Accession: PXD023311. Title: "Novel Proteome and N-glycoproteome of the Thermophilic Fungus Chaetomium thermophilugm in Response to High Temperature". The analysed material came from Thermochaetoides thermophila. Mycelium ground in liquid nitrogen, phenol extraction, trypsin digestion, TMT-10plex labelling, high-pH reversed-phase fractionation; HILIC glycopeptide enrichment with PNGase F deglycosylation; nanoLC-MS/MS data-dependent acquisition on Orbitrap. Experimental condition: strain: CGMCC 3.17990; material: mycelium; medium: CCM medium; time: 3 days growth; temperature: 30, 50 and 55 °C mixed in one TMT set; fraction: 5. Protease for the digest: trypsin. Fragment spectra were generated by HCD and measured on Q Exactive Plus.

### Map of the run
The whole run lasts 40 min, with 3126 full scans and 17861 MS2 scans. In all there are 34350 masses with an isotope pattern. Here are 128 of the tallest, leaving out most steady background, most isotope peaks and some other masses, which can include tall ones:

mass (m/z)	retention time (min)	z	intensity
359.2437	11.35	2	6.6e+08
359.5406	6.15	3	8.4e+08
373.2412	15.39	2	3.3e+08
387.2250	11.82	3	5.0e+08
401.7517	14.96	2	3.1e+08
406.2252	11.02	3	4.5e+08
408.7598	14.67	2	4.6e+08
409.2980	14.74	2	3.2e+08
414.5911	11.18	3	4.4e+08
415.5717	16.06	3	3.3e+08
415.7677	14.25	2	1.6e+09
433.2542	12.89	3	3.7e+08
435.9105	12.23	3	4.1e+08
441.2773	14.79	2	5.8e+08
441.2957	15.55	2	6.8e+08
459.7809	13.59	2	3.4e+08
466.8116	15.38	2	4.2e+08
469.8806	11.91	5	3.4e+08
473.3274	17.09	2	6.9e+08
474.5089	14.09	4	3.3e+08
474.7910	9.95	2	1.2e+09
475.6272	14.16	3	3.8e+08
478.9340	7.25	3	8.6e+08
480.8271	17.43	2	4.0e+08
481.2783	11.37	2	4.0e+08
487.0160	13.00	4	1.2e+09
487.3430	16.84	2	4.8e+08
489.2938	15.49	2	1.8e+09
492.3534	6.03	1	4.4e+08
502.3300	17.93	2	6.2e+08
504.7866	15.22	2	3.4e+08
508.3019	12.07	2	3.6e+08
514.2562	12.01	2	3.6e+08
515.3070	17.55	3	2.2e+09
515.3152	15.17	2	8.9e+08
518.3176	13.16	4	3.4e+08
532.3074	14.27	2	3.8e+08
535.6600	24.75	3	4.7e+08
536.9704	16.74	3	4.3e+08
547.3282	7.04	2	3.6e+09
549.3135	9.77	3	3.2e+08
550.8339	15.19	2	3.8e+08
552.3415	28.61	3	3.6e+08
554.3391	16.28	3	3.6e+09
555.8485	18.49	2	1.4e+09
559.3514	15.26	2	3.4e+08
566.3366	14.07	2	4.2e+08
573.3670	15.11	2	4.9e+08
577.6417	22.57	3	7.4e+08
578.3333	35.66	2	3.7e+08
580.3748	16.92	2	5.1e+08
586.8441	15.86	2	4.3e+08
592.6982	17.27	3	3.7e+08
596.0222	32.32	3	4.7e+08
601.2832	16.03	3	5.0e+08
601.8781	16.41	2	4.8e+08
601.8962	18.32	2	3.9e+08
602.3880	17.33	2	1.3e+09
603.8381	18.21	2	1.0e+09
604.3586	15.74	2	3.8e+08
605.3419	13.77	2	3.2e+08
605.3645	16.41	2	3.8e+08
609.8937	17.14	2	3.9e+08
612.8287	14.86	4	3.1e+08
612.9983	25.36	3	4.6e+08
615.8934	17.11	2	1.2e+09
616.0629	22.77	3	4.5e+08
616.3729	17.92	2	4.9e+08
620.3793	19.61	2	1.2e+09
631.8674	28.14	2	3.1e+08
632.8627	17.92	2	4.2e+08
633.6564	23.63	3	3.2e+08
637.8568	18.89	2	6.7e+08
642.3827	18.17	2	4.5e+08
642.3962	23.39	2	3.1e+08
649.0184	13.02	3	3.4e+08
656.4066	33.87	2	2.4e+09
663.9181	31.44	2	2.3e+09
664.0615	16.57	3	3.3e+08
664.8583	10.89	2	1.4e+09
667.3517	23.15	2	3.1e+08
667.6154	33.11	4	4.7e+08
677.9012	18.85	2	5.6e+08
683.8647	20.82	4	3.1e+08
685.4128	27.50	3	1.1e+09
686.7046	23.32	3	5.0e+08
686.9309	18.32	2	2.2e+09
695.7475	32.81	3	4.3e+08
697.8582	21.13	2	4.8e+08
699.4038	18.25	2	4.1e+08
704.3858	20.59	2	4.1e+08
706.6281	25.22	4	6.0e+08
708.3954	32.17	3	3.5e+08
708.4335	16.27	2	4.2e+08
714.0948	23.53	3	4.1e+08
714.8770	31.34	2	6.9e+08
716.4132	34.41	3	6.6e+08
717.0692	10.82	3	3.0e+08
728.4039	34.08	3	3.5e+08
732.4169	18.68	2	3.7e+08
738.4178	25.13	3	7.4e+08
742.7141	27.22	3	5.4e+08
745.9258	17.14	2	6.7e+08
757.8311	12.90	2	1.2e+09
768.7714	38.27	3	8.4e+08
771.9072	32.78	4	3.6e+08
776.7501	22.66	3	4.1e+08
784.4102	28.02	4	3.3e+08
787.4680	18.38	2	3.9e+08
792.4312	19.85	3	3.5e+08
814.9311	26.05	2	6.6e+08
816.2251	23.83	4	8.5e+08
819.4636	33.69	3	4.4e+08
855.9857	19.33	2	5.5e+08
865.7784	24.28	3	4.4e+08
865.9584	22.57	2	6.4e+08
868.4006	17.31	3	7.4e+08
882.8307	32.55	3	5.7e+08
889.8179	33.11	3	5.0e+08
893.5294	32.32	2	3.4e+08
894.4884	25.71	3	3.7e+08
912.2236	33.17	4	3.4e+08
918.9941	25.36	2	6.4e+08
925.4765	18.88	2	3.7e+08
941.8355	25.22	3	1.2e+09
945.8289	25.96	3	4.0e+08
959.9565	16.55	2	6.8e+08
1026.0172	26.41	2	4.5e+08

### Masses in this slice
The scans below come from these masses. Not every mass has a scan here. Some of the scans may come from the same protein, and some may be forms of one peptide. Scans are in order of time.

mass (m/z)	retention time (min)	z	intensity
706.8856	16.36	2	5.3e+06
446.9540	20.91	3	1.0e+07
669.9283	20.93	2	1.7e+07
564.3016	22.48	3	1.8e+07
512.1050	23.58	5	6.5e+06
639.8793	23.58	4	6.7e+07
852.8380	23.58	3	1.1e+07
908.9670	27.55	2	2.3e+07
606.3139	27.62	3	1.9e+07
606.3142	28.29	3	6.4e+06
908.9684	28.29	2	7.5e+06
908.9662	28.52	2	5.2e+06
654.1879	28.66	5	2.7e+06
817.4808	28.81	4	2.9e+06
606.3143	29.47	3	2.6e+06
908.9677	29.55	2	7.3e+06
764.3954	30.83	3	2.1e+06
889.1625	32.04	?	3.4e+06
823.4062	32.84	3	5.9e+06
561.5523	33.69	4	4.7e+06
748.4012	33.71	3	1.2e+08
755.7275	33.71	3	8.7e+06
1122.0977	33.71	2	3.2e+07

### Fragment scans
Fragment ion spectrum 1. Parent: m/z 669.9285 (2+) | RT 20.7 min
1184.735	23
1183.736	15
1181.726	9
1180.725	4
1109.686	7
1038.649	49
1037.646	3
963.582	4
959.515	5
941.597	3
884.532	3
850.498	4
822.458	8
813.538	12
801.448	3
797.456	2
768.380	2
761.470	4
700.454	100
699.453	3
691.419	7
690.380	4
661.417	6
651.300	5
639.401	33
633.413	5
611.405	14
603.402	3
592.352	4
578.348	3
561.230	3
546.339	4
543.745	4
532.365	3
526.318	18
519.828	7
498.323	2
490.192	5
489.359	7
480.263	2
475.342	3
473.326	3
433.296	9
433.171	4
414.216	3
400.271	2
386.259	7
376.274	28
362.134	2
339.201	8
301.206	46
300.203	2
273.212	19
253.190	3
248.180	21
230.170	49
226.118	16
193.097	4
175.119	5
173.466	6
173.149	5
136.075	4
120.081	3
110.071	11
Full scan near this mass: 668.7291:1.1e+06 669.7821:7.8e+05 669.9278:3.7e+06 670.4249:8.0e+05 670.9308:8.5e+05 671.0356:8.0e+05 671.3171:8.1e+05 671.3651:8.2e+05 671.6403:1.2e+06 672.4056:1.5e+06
Labelled peaks: 376.274 is y1 +K(tmt), 489.359 is y2 +I, 603.402 is y3 +N, 700.454 is y4 +P, 813.538 is y5 +I, 941.597 is y6 +Q, 1038.649 is y7 +P, 519.828 is y7++, 301.206 is b1 +(tmt)-A, 526.318 is b3 +PQ, 639.401 is b4 +I, 850.498 is b6 +PN, 963.582 is b7 +I, 273.212 is a1, 498.323 is a3, 611.405 is a4, 661.417 is p-NH3++, 226.118 is PQ internal, 339.201 is PQI internal, 230.170 is intact tag
Leading candidate: (tmt)-APQIPNIK(tmt)
Est. probability: 0.99
Source protein: NAD(P)H-dependent D-xylose reductase-like protein (CTHT_0056950, G0SCE7, Chaetomium thermophilum)

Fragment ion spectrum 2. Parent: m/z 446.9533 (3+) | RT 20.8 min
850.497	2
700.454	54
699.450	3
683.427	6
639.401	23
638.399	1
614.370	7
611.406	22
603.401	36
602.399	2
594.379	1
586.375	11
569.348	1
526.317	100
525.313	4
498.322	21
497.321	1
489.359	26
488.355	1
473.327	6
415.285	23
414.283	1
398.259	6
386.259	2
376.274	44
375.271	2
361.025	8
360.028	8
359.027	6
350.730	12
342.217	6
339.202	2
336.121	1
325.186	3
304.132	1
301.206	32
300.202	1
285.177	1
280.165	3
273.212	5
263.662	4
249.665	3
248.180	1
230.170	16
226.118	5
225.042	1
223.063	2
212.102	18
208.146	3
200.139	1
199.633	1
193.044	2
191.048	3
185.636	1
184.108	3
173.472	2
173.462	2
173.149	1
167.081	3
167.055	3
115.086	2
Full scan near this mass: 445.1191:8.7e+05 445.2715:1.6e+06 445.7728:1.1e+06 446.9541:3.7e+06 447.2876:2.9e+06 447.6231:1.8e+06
The same neutral mass as scan 1, at another charge and at about the same time. The peaks in common include scan 1's b1, b3, b4, b6, y1, y2, y3 and y4.
Labelled peaks: 376.274 is y1 +K(tmt), 489.359 is y2 +I, 603.401 is y3 +N, 700.454 is y4 +P, 350.730 is y4++, 301.206 is b1 +(tmt)-A, 398.259 is b2 +P, 526.317 is b3 +Q, 639.401 is b4 +I, 850.497 is b6 +PN, 586.375 is y3-NH3, 683.427 is y4-NH3, 342.217 is y4-NH3++, 273.212 is a1, 498.322 is a3, 611.406 is a4, 184.108 is PN-CO internal, 212.102 is PN internal, 226.118 is PQ internal, 325.186 is IPN internal, 339.202 is PQI internal, 230.170 is intact tag
Leading candidate: (tmt)-APQIPNIK(tmt)
Est. probability: 0.99
Source protein: NAD(P)H-dependent D-xylose reductase-like protein (CTHT_0056950, G0SCE7, Chaetomium thermophilum)

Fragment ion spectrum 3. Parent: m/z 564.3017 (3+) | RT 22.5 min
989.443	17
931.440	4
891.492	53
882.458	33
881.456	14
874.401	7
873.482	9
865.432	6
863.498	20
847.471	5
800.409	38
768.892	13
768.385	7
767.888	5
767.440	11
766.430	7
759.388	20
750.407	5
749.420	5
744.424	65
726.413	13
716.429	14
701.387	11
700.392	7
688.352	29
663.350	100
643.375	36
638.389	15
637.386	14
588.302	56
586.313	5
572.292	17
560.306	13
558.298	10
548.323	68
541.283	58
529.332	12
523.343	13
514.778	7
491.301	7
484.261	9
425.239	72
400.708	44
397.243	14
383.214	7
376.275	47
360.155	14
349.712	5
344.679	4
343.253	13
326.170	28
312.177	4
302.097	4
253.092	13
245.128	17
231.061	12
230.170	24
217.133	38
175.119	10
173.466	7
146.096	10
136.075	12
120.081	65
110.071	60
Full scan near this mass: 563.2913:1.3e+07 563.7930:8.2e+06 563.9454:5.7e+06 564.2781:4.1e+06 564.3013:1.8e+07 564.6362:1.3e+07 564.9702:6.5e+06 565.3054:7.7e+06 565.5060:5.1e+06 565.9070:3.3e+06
Labelled peaks: 376.275 is y1 +K(tmt), 491.301 is y2 +D, 548.323 is y3 +G, 663.350 is y4 +D, 800.409 is y5 +H, 400.708 is y5++, 343.253 is b1 +(tmt)-L, 529.332 is b2 +W, 643.375 is b3 +N, 744.424 is b4 +T, 891.492 is b5 +F, 514.778 is b6++ +H, 572.292 is b7++ +D, 726.413 is b4-H2O, 873.482 is b5-H2O, 716.429 is a4, 863.498 is a5, 558.298 is p-H2O+++, 253.092 is HD internal, 110.071 is imm. H, 120.081 is imm. F, 230.170 is intact tag
Leading candidate: (tmt)-LWNTFHDGDK(tmt)
Est. probability: 0.99
Source protein: NAD(P)H-dependent D-xylose reductase-like protein (CTHT_0056950, G0SCE7, Chaetomium thermophilum)

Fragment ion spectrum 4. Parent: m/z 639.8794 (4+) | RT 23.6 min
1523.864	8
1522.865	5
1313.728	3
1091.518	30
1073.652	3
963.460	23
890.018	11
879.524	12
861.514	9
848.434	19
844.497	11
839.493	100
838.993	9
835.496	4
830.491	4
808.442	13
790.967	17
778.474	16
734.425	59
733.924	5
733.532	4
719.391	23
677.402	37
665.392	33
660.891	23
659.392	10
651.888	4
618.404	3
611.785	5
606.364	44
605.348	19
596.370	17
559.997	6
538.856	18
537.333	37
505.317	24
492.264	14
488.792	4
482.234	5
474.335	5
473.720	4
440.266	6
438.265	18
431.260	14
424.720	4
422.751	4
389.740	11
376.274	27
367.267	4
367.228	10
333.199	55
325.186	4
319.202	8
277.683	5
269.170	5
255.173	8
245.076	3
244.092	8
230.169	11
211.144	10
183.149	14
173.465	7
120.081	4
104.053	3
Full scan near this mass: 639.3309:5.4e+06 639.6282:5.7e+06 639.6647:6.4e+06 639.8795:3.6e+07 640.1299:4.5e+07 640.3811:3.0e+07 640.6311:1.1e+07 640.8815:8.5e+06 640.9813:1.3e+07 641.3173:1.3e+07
Labelled peaks: 376.274 is y1 +K(tmt), 733.532 is y2 +K(tmt), 367.267 is y2++, 474.335 is y4++ +TI, 538.856 is y5++ +E, 596.370 is y6++ +D, 660.891 is y7++ +E, 734.425 is y8++ +F, 790.967 is y9++ +L, 839.493 is y10++ +P, 559.997 is y10+++, 890.018 is y11++ +T, 367.228 is b1 +(tmt)-H, 438.265 is b2 +A, 537.333 is b3 +V, 269.170 is b3++, 665.392 is b4 +Q, 333.199 is b4++, 778.474 is b5 +L, 389.740 is b5++, 879.524 is b6 +T, 440.266 is b6++, 488.792 is b7++ +P, 651.888 is y7-H2O++, 830.491 is y10-H2O++, 861.514 is b6-H2O, 431.260 is b6-H2O++, 183.149 is PL-CO internal, 211.144 is PL internal, 245.076 is ED internal, 120.081 is imm. F, 230.169 is intact tag
Leading candidate: (tmt)-HAVQLTPLFEDETIK(tmt)K(tmt)
Est. probability: 0.99
Source protein: NAD(P)H-dependent D-xylose reductase-like protein (CTHT_0056950, G0SCE7, Chaetomium thermophilum)

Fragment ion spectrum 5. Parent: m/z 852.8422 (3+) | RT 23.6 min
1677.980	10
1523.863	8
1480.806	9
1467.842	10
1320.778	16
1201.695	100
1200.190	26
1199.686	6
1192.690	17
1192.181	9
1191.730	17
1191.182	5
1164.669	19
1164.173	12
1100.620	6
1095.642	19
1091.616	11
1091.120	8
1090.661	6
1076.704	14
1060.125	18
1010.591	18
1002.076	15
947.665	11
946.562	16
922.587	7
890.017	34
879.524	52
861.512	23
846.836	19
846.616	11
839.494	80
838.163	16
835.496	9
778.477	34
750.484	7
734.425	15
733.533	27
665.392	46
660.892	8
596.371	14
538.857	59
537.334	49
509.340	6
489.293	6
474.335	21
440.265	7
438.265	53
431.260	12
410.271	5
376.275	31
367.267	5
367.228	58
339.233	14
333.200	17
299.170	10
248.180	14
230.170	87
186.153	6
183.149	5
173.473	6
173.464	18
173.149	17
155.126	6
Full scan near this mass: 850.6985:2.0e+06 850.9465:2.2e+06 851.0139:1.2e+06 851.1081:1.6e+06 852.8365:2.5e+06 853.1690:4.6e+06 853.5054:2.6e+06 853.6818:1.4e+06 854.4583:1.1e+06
The same neutral mass as scan 4, at another charge and at about the same time. The peaks in common include scan 4's y2++, y4++, y5++, y6++, y7++, y8++, y10++ and y11++.
Labelled peaks: 376.275 is y1 +K(tmt), 733.533 is y2 +K(tmt), 367.267 is y2++, 846.616 is y3 +I, 947.665 is y4 +T, 474.335 is y4++, 1076.704 is y5 +E, 538.857 is y5++, 1191.730 is y6 +D, 596.371 is y6++, 1320.778 is y7 +E, 660.892 is y7++, 1467.842 is y8 +F, 734.425 is y8++, 1677.980 is y10 +PL, 839.494 is y10++, 890.017 is y11++ +T, 946.562 is y12++ +L, 1010.591 is y13++ +Q, 1060.125 is y14++ +V, 1095.642 is y15++ +A, 367.228 is b1 +(tmt)-H, 438.265 is b2 +A, 537.334 is b3 +V, 665.392 is b4 +Q, 333.200 is b4++, 778.477 is b5 +L, 879.524 is b6 +T, 440.265 is b6++, 1480.806 is b11, 1091.120 is b15++, 1002.076 is y13-NH3++, 861.512 is b6-H2O, 431.260 is b6-H2O++, 339.233 is a1, 410.271 is a2, 509.340 is a3, 750.484 is a5, 846.836 is p-H2O+++, 299.170 is AVQ internal, 230.170 is intact tag, 1091.616 is b15++ iso1
Leading candidate: (tmt)-HAVQLTPLFEDETIK(tmt)K(tmt)
Est. probability: 0.90
Source protein: NAD(P)H-dependent D-xylose reductase-like protein (CTHT_0056950, G0SCE7, Chaetomium thermophilum)

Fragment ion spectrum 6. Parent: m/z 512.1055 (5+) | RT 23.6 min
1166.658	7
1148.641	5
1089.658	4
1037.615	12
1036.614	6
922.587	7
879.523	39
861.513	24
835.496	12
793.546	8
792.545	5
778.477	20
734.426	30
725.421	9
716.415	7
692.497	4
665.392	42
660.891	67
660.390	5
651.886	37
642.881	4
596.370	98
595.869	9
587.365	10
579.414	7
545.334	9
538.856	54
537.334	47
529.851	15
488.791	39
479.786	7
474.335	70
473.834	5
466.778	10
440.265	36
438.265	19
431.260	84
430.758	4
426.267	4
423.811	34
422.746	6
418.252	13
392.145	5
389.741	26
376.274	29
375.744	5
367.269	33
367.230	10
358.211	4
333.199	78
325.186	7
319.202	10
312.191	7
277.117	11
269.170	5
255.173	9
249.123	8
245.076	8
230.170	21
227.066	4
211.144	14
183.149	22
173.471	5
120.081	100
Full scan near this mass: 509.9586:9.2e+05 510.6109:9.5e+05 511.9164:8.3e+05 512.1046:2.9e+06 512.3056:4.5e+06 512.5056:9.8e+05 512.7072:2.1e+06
Same neutral mass as scan 4, in a different charge state and at about the same time. Recurring here: scan 4's b7++, y1, y2++, y4++, y5++, y6++, y7++ and y8++.
Labelled peaks: 376.274 is y1 +K(tmt), 367.269 is y2++ +K(tmt), 423.811 is y3++ +I, 474.335 is y4++ +T, 538.856 is y5++ +E, 596.370 is y6++ +D, 660.891 is y7++ +E, 734.426 is y8++ +F, 367.230 is b1 +(tmt)-H, 438.265 is b2 +A, 537.334 is b3 +V, 269.170 is b3++, 665.392 is b4 +Q, 333.199 is b4++, 778.477 is b5 +L, 389.741 is b5++, 879.523 is b6 +T, 440.265 is b6++, 488.791 is b7++ +P, 1089.658 is b8 +L, 545.334 is b8++, 529.851 is y5-H2O++, 587.365 is y6-H2O++, 651.886 is y7-H2O++, 725.421 is y8-H2O++, 861.513 is b6-H2O, 431.260 is b6-H2O++, 479.786 is b7-H2O++, 183.149 is PL-CO internal, 211.144 is PL internal, 227.066 is ED-H2O internal, 245.076 is ED internal, 249.123 is FE-CO internal, 277.117 is FE internal, 312.191 is LTP internal, 358.211 is PLF internal, 392.145 is FED internal, 120.081 is imm. F, 230.170 is intact tag
Leading candidate: (tmt)-HAVQLTPLFEDETIK(tmt)K(tmt)
Est. probability: 0.99
Source protein: NAD(P)H-dependent D-xylose reductase-like protein (CTHT_0056950, G0SCE7, Chaetomium thermophilum)

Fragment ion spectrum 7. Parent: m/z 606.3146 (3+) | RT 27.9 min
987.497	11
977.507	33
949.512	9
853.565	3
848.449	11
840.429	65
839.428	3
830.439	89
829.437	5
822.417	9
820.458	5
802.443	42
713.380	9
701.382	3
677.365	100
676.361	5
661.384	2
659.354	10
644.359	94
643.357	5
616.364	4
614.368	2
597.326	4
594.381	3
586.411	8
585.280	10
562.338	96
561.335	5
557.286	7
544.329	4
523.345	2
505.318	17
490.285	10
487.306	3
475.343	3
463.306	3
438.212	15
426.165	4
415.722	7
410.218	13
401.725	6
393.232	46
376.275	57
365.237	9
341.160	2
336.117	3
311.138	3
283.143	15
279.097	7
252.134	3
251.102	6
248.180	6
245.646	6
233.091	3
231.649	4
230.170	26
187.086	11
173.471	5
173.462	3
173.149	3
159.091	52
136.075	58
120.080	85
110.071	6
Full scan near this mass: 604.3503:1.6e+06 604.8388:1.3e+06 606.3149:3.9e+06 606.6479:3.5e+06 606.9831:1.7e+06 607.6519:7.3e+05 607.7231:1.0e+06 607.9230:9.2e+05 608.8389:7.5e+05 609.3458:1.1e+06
Labelled peaks: 376.275 is y1 +K(tmt), 505.318 is y2 +E, 562.338 is y3 +G, 677.365 is y4 +D, 840.429 is y5 +Y, 987.497 is y6 +F, 393.232 is b1 +(tmt)-Y, 490.285 is b2 +P, 644.359 is b4 +PG, 830.439 is b5 +W, 977.507 is b6 +F, 487.306 is y2-H2O, 544.329 is y3-H2O, 659.354 is y4-H2O, 822.417 is y5-H2O, 365.237 is a1, 616.364 is a4, 802.443 is a5, 949.512 is a6, 251.102 is YD-CO internal, 252.134 is PPG internal, 279.097 is YD internal, 283.143 is FY-CO internal, 311.138 is FY internal, 336.117 is YDG internal, 341.160 is PGW internal, 426.165 is FYD internal, 438.212 is PPGW internal, 585.280 is PPGWF internal, 120.080 is imm. F, 136.075 is imm. Y, 159.091 is imm. W, 230.170 is intact tag
Leading candidate: (tmt)-YPPGWFYDGEK(tmt)
Est. probability: 0.99
Source protein: NAD(P)H-dependent D-xylose reductase-like protein (CTHT_0056950, G0SCE7, Chaetomium thermophilum)

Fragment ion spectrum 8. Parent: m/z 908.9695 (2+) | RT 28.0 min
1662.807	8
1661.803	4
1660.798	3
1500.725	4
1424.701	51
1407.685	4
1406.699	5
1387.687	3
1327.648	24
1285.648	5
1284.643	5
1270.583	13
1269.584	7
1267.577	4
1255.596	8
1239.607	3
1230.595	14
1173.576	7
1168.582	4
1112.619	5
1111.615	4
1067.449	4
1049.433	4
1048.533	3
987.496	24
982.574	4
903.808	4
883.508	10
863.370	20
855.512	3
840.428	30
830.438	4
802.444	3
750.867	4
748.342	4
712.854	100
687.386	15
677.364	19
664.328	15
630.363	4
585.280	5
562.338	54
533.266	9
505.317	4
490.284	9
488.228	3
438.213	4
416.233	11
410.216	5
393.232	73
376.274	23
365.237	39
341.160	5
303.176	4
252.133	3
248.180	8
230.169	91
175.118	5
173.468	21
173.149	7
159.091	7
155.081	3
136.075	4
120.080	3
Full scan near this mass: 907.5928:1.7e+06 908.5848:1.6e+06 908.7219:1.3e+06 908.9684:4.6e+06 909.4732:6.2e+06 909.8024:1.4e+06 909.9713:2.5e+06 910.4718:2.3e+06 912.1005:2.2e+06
The same neutral mass as scan 7, at another charge and at about the same time. Shared peaks include scan 7's b2, b5, y1, y2, y3, y4, y5 and y6.
Labelled peaks: 376.274 is y1 +K(tmt), 505.317 is y2 +E, 562.338 is y3 +G, 677.364 is y4 +D, 840.428 is y5 +Y, 987.496 is y6 +F, 1173.576 is y7 +W, 1230.595 is y8 +G, 1327.648 is y9 +P, 664.328 is y9++, 1424.701 is y10 +P, 712.854 is y10++, 393.232 is b1 +(tmt)-Y, 490.284 is b2 +P, 830.438 is b5 +PGW, 1255.596 is b8 +FYD, 1406.699 is y10-H2O, 1407.685 is y10-NH3, 365.237 is a1, 802.444 is a5, 155.081 is PG internal, 252.133 is PPG internal, 341.160 is PGW internal, 438.213 is PPGW internal, 488.228 is PGWF internal, 585.280 is PPGWF internal, 748.342 is PPGWFY internal, 120.080 is imm. F, 136.075 is imm. Y, 159.091 is imm. W, 230.169 is intact tag
Leading candidate: (tmt)-YPPGWFYDGEK(tmt)
Est. probability: 0.99
Source protein: NAD(P)H-dependent D-xylose reductase-like protein (CTHT_0056950, G0SCE7, Chaetomium thermophilum)

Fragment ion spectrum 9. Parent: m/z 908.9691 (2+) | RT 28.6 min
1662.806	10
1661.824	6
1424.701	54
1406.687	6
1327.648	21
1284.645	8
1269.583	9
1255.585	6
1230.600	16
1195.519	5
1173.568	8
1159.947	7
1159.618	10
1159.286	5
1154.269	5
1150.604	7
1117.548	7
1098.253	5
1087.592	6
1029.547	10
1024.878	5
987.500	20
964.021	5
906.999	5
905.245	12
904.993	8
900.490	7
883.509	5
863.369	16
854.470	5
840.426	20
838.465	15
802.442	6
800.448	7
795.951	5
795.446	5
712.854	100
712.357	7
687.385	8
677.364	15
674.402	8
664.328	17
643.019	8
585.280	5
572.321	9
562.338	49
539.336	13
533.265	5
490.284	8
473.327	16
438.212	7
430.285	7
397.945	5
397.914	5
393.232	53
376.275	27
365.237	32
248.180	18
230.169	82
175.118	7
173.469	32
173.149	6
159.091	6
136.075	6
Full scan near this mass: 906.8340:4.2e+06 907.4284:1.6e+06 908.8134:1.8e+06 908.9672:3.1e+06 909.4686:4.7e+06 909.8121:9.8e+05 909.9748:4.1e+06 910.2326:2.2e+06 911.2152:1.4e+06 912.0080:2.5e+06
Same precursor as scan 8. The peaks in common include scan 8's y5, y6, y7, y8, y9, y9++, y10 and y10++.
Labelled peaks: 376.275 is y1 +K(tmt), 562.338 is y3 +GE, 677.364 is y4 +D, 840.426 is y5 +Y, 987.500 is y6 +F, 1173.568 is y7 +W, 1230.600 is y8 +G, 1327.648 is y9 +P, 664.328 is y9++, 1424.701 is y10 +P, 712.854 is y10++, 393.232 is b1 +(tmt)-Y, 490.284 is b2 +P, 1255.585 is b8, 1406.687 is y10-H2O, 365.237 is a1, 438.212 is PPGW internal, 585.280 is PPGWF internal, 136.075 is imm. Y, 159.091 is imm. W, 230.169 is intact tag
Leading candidate: (tmt)-YPPGWFYDGEK(tmt)
Est. probability: 0.99
Source protein: NAD(P)H-dependent D-xylose reductase-like protein (CTHT_0056950, G0SCE7, Chaetomium thermophilum)

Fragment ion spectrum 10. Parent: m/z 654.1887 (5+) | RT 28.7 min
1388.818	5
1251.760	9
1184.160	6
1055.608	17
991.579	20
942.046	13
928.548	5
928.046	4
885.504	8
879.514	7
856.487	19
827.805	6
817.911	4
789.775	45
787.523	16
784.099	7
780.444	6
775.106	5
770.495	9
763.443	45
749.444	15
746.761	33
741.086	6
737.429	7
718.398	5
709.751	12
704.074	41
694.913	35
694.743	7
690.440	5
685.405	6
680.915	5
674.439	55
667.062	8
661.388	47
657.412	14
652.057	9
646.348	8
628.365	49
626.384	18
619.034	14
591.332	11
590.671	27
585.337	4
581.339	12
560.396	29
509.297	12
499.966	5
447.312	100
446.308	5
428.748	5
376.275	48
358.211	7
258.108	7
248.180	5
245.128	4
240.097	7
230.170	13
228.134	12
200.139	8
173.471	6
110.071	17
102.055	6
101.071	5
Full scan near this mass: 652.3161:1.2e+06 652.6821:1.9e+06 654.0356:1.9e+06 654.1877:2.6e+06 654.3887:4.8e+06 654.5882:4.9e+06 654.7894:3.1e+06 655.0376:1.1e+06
Labelled peaks: 376.275 is y1 +K(tmt), 447.312 is y2 +A, 560.396 is y3 +L, 674.439 is y4 +N, 787.523 is y5 +L, 1251.760 is b9, 626.384 is b9++, 1388.818 is b10 +H, 694.913 is b10++, 763.443 is b11++ +H, 509.297 is b11+++, 885.504 is b13++ +PF, 590.671 is b13+++, 942.046 is b14++ +L, 628.365 is b14+++, 991.579 is b15++ +V, 661.388 is b15+++, 1055.608 is b16++ +Q, 704.074 is b16+++, 746.761 is b17+++ +Q, 1184.160 is b18++ +E, 789.775 is b18+++, 657.412 is y4-NH3, 770.495 is y5-NH3, 200.139 is VQ-CO internal, 228.134 is VQ internal, 240.097 is QE-H2O internal, 245.128 is PF internal, 258.108 is QE internal, 358.211 is PFL internal, 585.337 is PFLVQ internal, 101.071 is imm. Q, 102.055 is imm. E, 110.071 is imm. H, 230.170 is intact tag
Leading candidate: (tmt)-IRPATLQIEHHPFLVQQELLNLAK(tmt)
Est. probability: 0.99
Source protein: NAD(P)H-dependent D-xylose reductase-like protein (CTHT_0056950, G0SCE7, Chaetomium thermophilum)

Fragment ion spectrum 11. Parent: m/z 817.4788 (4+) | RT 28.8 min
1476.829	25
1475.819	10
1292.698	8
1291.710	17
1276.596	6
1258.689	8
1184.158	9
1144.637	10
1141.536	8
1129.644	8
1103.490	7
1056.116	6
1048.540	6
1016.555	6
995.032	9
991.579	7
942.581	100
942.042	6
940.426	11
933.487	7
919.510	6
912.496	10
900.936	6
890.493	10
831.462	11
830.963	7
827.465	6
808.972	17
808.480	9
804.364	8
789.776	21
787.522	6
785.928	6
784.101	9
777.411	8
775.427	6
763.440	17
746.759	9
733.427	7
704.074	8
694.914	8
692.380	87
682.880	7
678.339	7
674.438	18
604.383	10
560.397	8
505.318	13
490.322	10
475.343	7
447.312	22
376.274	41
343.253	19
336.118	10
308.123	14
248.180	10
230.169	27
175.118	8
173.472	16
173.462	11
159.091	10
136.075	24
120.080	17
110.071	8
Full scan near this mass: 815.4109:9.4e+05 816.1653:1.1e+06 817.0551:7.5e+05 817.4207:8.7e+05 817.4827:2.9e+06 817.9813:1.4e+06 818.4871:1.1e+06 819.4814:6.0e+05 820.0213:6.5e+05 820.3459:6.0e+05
Same neutral mass as scan 10, in a different charge state and at about the same time. Recurring here: that scan's b17+++, b18++, b18+++, y1, y2, y3, y4 and y5.
Labelled peaks: 376.274 is y1 +K(tmt), 447.312 is y2 +A, 560.397 is y3 +L, 674.438 is y4 +N, 787.522 is y5 +L, 1129.644 is y17++, 343.253 is b1 +(tmt)-I, 505.318 is b7++, 694.914 is b10++ +IEH, 763.440 is b11++ +H, 942.042 is b14++ +PFL, 991.579 is b15++ +V, 704.074 is b16+++ +Q, 746.759 is b17+++ +Q, 1184.158 is b18++ +E, 789.776 is b18+++, 827.465 is b19+++ +L, 110.071 is imm. H, 120.080 is imm. F, 230.169 is intact tag
Leading candidate: (tmt)-IRPATLQIEHHPFLVQQELLNLAK(tmt)
Est. probability: 0.99
Source protein: NAD(P)H-dependent D-xylose reductase-like protein (CTHT_0056950, G0SCE7, Chaetomium thermophilum)

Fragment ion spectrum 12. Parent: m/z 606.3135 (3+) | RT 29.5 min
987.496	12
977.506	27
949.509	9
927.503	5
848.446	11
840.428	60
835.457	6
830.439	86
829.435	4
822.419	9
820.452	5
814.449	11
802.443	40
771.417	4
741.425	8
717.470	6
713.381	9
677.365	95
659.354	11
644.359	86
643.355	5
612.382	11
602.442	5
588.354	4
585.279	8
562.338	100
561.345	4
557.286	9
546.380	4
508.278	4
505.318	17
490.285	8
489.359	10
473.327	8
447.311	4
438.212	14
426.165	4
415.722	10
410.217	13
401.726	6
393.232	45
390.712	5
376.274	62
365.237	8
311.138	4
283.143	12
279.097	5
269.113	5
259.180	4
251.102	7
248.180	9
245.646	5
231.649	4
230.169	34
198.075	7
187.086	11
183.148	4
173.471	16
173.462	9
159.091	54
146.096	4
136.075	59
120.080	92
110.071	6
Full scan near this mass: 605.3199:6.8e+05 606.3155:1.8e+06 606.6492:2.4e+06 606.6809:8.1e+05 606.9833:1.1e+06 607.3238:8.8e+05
The same precursor as scan 7, but 2 min later. Shared peaks include that scan's b5, b6, y1, y2, y3, y4, y5 and y6.
Labelled peaks: 376.274 is y1 +K(tmt), 505.318 is y2 +E, 562.338 is y3 +G, 677.365 is y4 +D, 840.428 is y5 +Y, 987.496 is y6 +F, 393.232 is b1 +(tmt)-Y, 490.285 is b2 +P, 644.359 is b4 +PG, 830.439 is b5 +W, 977.506 is b6 +F, 659.354 is y4-H2O, 822.419 is y5-H2O, 365.237 is a1, 802.443 is a5, 949.509 is a6, 251.102 is YD-CO internal, 279.097 is YD internal, 283.143 is FY-CO internal, 311.138 is FY internal, 426.165 is FYD internal, 438.212 is PPGW internal, 585.279 is PPGWF internal, 120.080 is imm. F, 136.075 is imm. Y, 159.091 is imm. W, 230.169 is intact tag
Leading candidate: (tmt)-YPPGWFYDGEK(tmt)
Est. probability: 0.99
Source protein: NAD(P)H-dependent D-xylose reductase-like protein (CTHT_0056950, G0SCE7, Chaetomium thermophilum)

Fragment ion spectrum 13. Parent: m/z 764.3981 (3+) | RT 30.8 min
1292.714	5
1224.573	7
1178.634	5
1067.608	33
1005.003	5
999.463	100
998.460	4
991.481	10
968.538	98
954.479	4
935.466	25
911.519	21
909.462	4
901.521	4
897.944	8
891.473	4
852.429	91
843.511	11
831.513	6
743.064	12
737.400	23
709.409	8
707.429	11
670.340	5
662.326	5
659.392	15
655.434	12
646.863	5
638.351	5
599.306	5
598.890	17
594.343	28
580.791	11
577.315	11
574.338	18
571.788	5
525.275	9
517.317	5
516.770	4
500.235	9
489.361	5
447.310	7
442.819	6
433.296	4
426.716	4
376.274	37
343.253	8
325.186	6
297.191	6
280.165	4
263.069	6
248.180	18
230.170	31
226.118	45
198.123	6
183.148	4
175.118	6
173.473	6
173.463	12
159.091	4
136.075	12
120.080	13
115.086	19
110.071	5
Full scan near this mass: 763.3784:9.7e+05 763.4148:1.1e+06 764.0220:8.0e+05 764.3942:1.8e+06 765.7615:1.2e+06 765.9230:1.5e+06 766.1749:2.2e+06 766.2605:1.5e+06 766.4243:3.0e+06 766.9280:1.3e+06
Labelled peaks: 376.274 is y1 +K(tmt), 594.343 is y2 +W(diox), 707.429 is y3 +L, 911.519 is y5 +FG, 968.538 is y6 +G, 1067.608 is y7 +V, 1292.714 is y9 +PQ, 646.863 is y9++, 343.253 is b1 +(tmt)-L, 517.317 is b3 +SS, 574.338 is b4 +G, 737.400 is b5 +Y, 852.429 is b6 +D, 999.463 is b7 +M(ox), 1224.573 is b9 +PQ, 577.315 is y2-NH3, 1178.634 is y8-NH3, 638.351 is y9-NH3++, 935.466 is b7-CH4SO, 709.409 is a5, 743.064 is p-CH4SO+++, 198.123 is PQ-CO internal, 226.118 is PQ internal, 263.069 is DM(ox) internal, 325.186 is PQV internal, 120.080 is imm. F, 136.075 is imm. Y, 159.091 is imm. W, 230.170 is intact tag
Leading candidate: (tmt)-LSSGYDM(ox)PQVGFGLW(diox)K(tmt)
Est. probability: 0.90
Source protein: NAD(P)H-dependent D-xylose reductase-like protein (CTHT_0056950, G0SCE7, Chaetomium thermophilum)

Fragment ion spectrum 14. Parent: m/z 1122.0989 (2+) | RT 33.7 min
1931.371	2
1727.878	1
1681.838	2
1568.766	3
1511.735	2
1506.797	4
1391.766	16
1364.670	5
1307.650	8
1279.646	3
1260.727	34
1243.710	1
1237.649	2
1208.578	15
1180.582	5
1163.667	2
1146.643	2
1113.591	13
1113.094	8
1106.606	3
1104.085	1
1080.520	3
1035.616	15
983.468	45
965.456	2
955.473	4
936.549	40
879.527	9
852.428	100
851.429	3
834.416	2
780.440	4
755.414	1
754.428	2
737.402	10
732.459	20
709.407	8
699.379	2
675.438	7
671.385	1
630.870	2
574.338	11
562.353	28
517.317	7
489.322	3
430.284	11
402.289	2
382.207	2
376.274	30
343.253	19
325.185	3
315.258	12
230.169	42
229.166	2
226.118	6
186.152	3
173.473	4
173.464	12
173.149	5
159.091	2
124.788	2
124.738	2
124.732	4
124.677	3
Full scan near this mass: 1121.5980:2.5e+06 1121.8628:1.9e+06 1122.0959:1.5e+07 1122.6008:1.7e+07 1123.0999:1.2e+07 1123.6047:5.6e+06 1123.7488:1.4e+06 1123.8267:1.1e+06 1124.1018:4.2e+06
Relative to scan 13, this peptide measures about 47.99 Da lighter. Recurring here: that scan's b1, b3, b4, b5, b6 and y1.
Labelled peaks: 376.274 is y1 +K(tmt), 562.353 is y2 +W, 675.438 is y3 +L, 732.459 is y4 +G, 879.527 is y5 +F, 936.549 is y6 +G, 1035.616 is y7 +V, 1163.667 is y8 +Q, 1260.727 is y9 +P, 630.870 is y9++, 1391.766 is y10 +M, 1506.797 is y11 +D, 343.253 is b1 +(tmt)-L, 430.284 is b2 +S, 517.317 is b3 +S, 574.338 is b4 +G, 737.402 is b5 +Y, 852.428 is b6 +D, 983.468 is b7 +M, 1080.520 is b8 +P, 1208.578 is b9 +Q, 1307.650 is b10 +V, 1364.670 is b11 +G, 1511.735 is b12 +F, 1568.766 is b13 +G, 1681.838 is b14 +L, 1146.643 is y8-NH3, 1243.710 is y9-NH3, 834.416 is b6-H2O, 965.456 is b7-H2O, 315.258 is a1, 402.289 is a2, 489.322 is a3, 709.407 is a5, 955.473 is a7, 1180.582 is a9, 1279.646 is a10, 1113.094 is p-H2O++, 1113.591 is p-NH3++, 226.118 is PQ internal, 325.185 is PQV internal, 382.207 is PQVG internal, 159.091 is imm. W, 230.169 is intact tag
Leading candidate: (tmt)-LSSGYDMPQVGFGLWK(tmt)
Est. probability: 0.99
Source protein: NAD(P)H-dependent D-xylose reductase-like protein (CTHT_0056950, G0SCE7, Chaetomium thermophilum)

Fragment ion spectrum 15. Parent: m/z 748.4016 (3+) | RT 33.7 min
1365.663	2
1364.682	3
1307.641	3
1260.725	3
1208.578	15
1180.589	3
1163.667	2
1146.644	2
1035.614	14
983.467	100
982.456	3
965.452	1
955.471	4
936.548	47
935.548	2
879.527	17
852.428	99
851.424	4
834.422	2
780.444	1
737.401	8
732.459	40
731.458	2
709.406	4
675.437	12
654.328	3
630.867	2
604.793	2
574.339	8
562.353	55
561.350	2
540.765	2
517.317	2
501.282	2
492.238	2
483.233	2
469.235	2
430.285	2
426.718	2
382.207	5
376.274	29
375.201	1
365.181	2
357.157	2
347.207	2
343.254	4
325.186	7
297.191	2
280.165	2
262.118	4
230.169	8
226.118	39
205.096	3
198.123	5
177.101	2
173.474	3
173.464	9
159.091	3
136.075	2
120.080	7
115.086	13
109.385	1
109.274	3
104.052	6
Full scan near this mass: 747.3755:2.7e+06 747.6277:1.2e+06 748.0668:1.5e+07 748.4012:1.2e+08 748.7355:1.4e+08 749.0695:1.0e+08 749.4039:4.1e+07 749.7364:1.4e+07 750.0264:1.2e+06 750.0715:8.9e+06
The same neutral mass as scan 14, in a different charge state and at about the same time. The peaks in common include scan 14's y3, y4, y5, y6, y7, y8, y9 and y9++.
Labelled peaks: 376.274 is y1 +K(tmt), 562.353 is y2 +W, 675.437 is y3 +L, 732.459 is y4 +G, 879.527 is y5 +F, 936.548 is y6 +G, 1035.614 is y7 +V, 1163.667 is y8 +Q, 1260.725 is y9 +P, 630.867 is y9++, 343.254 is b1 +(tmt)-L, 430.285 is b2 +S, 517.317 is b3 +S, 574.339 is b4 +G, 737.401 is b5 +Y, 852.428 is b6 +D, 983.467 is b7 +M, 1208.578 is b9 +PQ, 1307.641 is b10 +V, 1146.644 is y8-NH3, 834.422 is b6-H2O, 965.452 is b7-H2O, 709.406 is a5, 955.471 is a7, 1180.589 is a9, 177.101 is GF-CO internal, 198.123 is PQ-CO internal, 205.096 is GF internal, 226.118 is PQ internal, 262.118 is GFG internal, 325.186 is PQV internal, 357.157 is MPQ internal, 375.201 is GFGL internal, 382.207 is PQVG internal, 104.052 is imm. M, 120.080 is imm. F, 136.075 is imm. Y, 159.091 is imm. W, 230.169 is intact tag
Leading candidate: (tmt)-LSSGYDMPQVGFGLWK(tmt)
Est. probability: 0.99
Source protein: NAD(P)H-dependent D-xylose reductase-like protein (CTHT_0056950, G0SCE7, Chaetomium thermophilum)

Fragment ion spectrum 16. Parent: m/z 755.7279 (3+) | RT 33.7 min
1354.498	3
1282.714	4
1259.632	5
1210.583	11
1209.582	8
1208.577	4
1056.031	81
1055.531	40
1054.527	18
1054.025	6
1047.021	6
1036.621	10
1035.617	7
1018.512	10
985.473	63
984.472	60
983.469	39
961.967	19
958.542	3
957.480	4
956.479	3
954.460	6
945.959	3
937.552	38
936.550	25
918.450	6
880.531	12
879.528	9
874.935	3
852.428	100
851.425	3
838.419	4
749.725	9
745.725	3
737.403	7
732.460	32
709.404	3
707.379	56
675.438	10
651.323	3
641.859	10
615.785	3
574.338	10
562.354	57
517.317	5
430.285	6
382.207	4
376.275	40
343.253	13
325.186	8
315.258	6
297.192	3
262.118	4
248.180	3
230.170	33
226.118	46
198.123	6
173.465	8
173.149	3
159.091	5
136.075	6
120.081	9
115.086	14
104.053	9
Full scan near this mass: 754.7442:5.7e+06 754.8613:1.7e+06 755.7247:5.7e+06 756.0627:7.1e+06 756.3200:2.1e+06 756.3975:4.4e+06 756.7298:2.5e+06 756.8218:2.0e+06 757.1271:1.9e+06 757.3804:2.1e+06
Labelled peaks: no ion series assigned
Leading candidate: no confident match

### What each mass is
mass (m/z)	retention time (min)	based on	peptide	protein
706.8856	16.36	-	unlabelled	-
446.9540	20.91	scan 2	(tmt)-APQIPNIK(tmt)	NAD(P)H-dependent D-xylose reductase-like protein (G0SCE7)
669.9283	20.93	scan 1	(tmt)-APQIPNIK(tmt)	NAD(P)H-dependent D-xylose reductase-like protein (G0SCE7)
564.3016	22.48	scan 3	(tmt)-LWNTFHDGDK(tmt)	NAD(P)H-dependent D-xylose reductase-like protein (G0SCE7)
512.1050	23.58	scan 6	(tmt)-HAVQLTPLFEDETIK(tmt)K(tmt)	NAD(P)H-dependent D-xylose reductase-like protein (G0SCE7)
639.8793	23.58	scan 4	(tmt)-HAVQLTPLFEDETIK(tmt)K(tmt)	NAD(P)H-dependent D-xylose reductase-like protein (G0SCE7)
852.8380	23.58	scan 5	(tmt)-HAVQLTPLFEDETIK(tmt)K(tmt)	NAD(P)H-dependent D-xylose reductase-like protein (G0SCE7)
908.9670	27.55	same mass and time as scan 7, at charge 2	(tmt)-YPPGWFYDGEK(tmt)	NAD(P)H-dependent D-xylose reductase-like protein (G0SCE7)
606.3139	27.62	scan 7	(tmt)-YPPGWFYDGEK(tmt)	NAD(P)H-dependent D-xylose reductase-like protein (G0SCE7)
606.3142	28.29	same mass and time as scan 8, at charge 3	(tmt)-YPPGWFYDGEK(tmt)	NAD(P)H-dependent D-xylose reductase-like protein (G0SCE7)
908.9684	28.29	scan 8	(tmt)-YPPGWFYDGEK(tmt)	NAD(P)H-dependent D-xylose reductase-like protein (G0SCE7)
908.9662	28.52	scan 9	(tmt)-YPPGWFYDGEK(tmt)	NAD(P)H-dependent D-xylose reductase-like protein (G0SCE7)
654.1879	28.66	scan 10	(tmt)-IRPATLQIEHHPFLVQQELLNLAK(tmt)	NAD(P)H-dependent D-xylose reductase-like protein (G0SCE7)
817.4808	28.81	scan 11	(tmt)-IRPATLQIEHHPFLVQQELLNLAK(tmt)	NAD(P)H-dependent D-xylose reductase-like protein (G0SCE7)
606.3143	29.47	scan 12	(tmt)-YPPGWFYDGEK(tmt)	NAD(P)H-dependent D-xylose reductase-like protein (G0SCE7)
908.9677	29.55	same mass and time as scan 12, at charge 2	(tmt)-YPPGWFYDGEK(tmt)	NAD(P)H-dependent D-xylose reductase-like protein (G0SCE7)
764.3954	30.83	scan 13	(tmt)-LSSGYDM(ox)PQVGFGLW(diox)K(tmt)	NAD(P)H-dependent D-xylose reductase-like protein (G0SCE7)
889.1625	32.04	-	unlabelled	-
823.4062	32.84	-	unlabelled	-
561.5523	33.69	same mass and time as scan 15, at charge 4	(tmt)-LSSGYDMPQVGFGLWK(tmt)	NAD(P)H-dependent D-xylose reductase-like protein (G0SCE7)
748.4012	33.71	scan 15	(tmt)-LSSGYDMPQVGFGLWK(tmt)	NAD(P)H-dependent D-xylose reductase-like protein (G0SCE7)
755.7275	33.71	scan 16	unlabelled	-
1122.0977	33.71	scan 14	(tmt)-LSSGYDMPQVGFGLWK(tmt)	NAD(P)H-dependent D-xylose reductase-like protein (G0SCE7)

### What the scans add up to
- Scans 1, 2, 3, 4, 5, 6, 7, 8, 9, 10, 11, 12, 13, 14 and 15: 6 peptides of NAD(P)H-dependent D-xylose reductase-like protein (CTHT_0056950, G0SCE7, Chaetomium thermophilum). These scans cover residues 2-25, 82-91, 128-138, 185-208 and 232-247 of its 325 residues.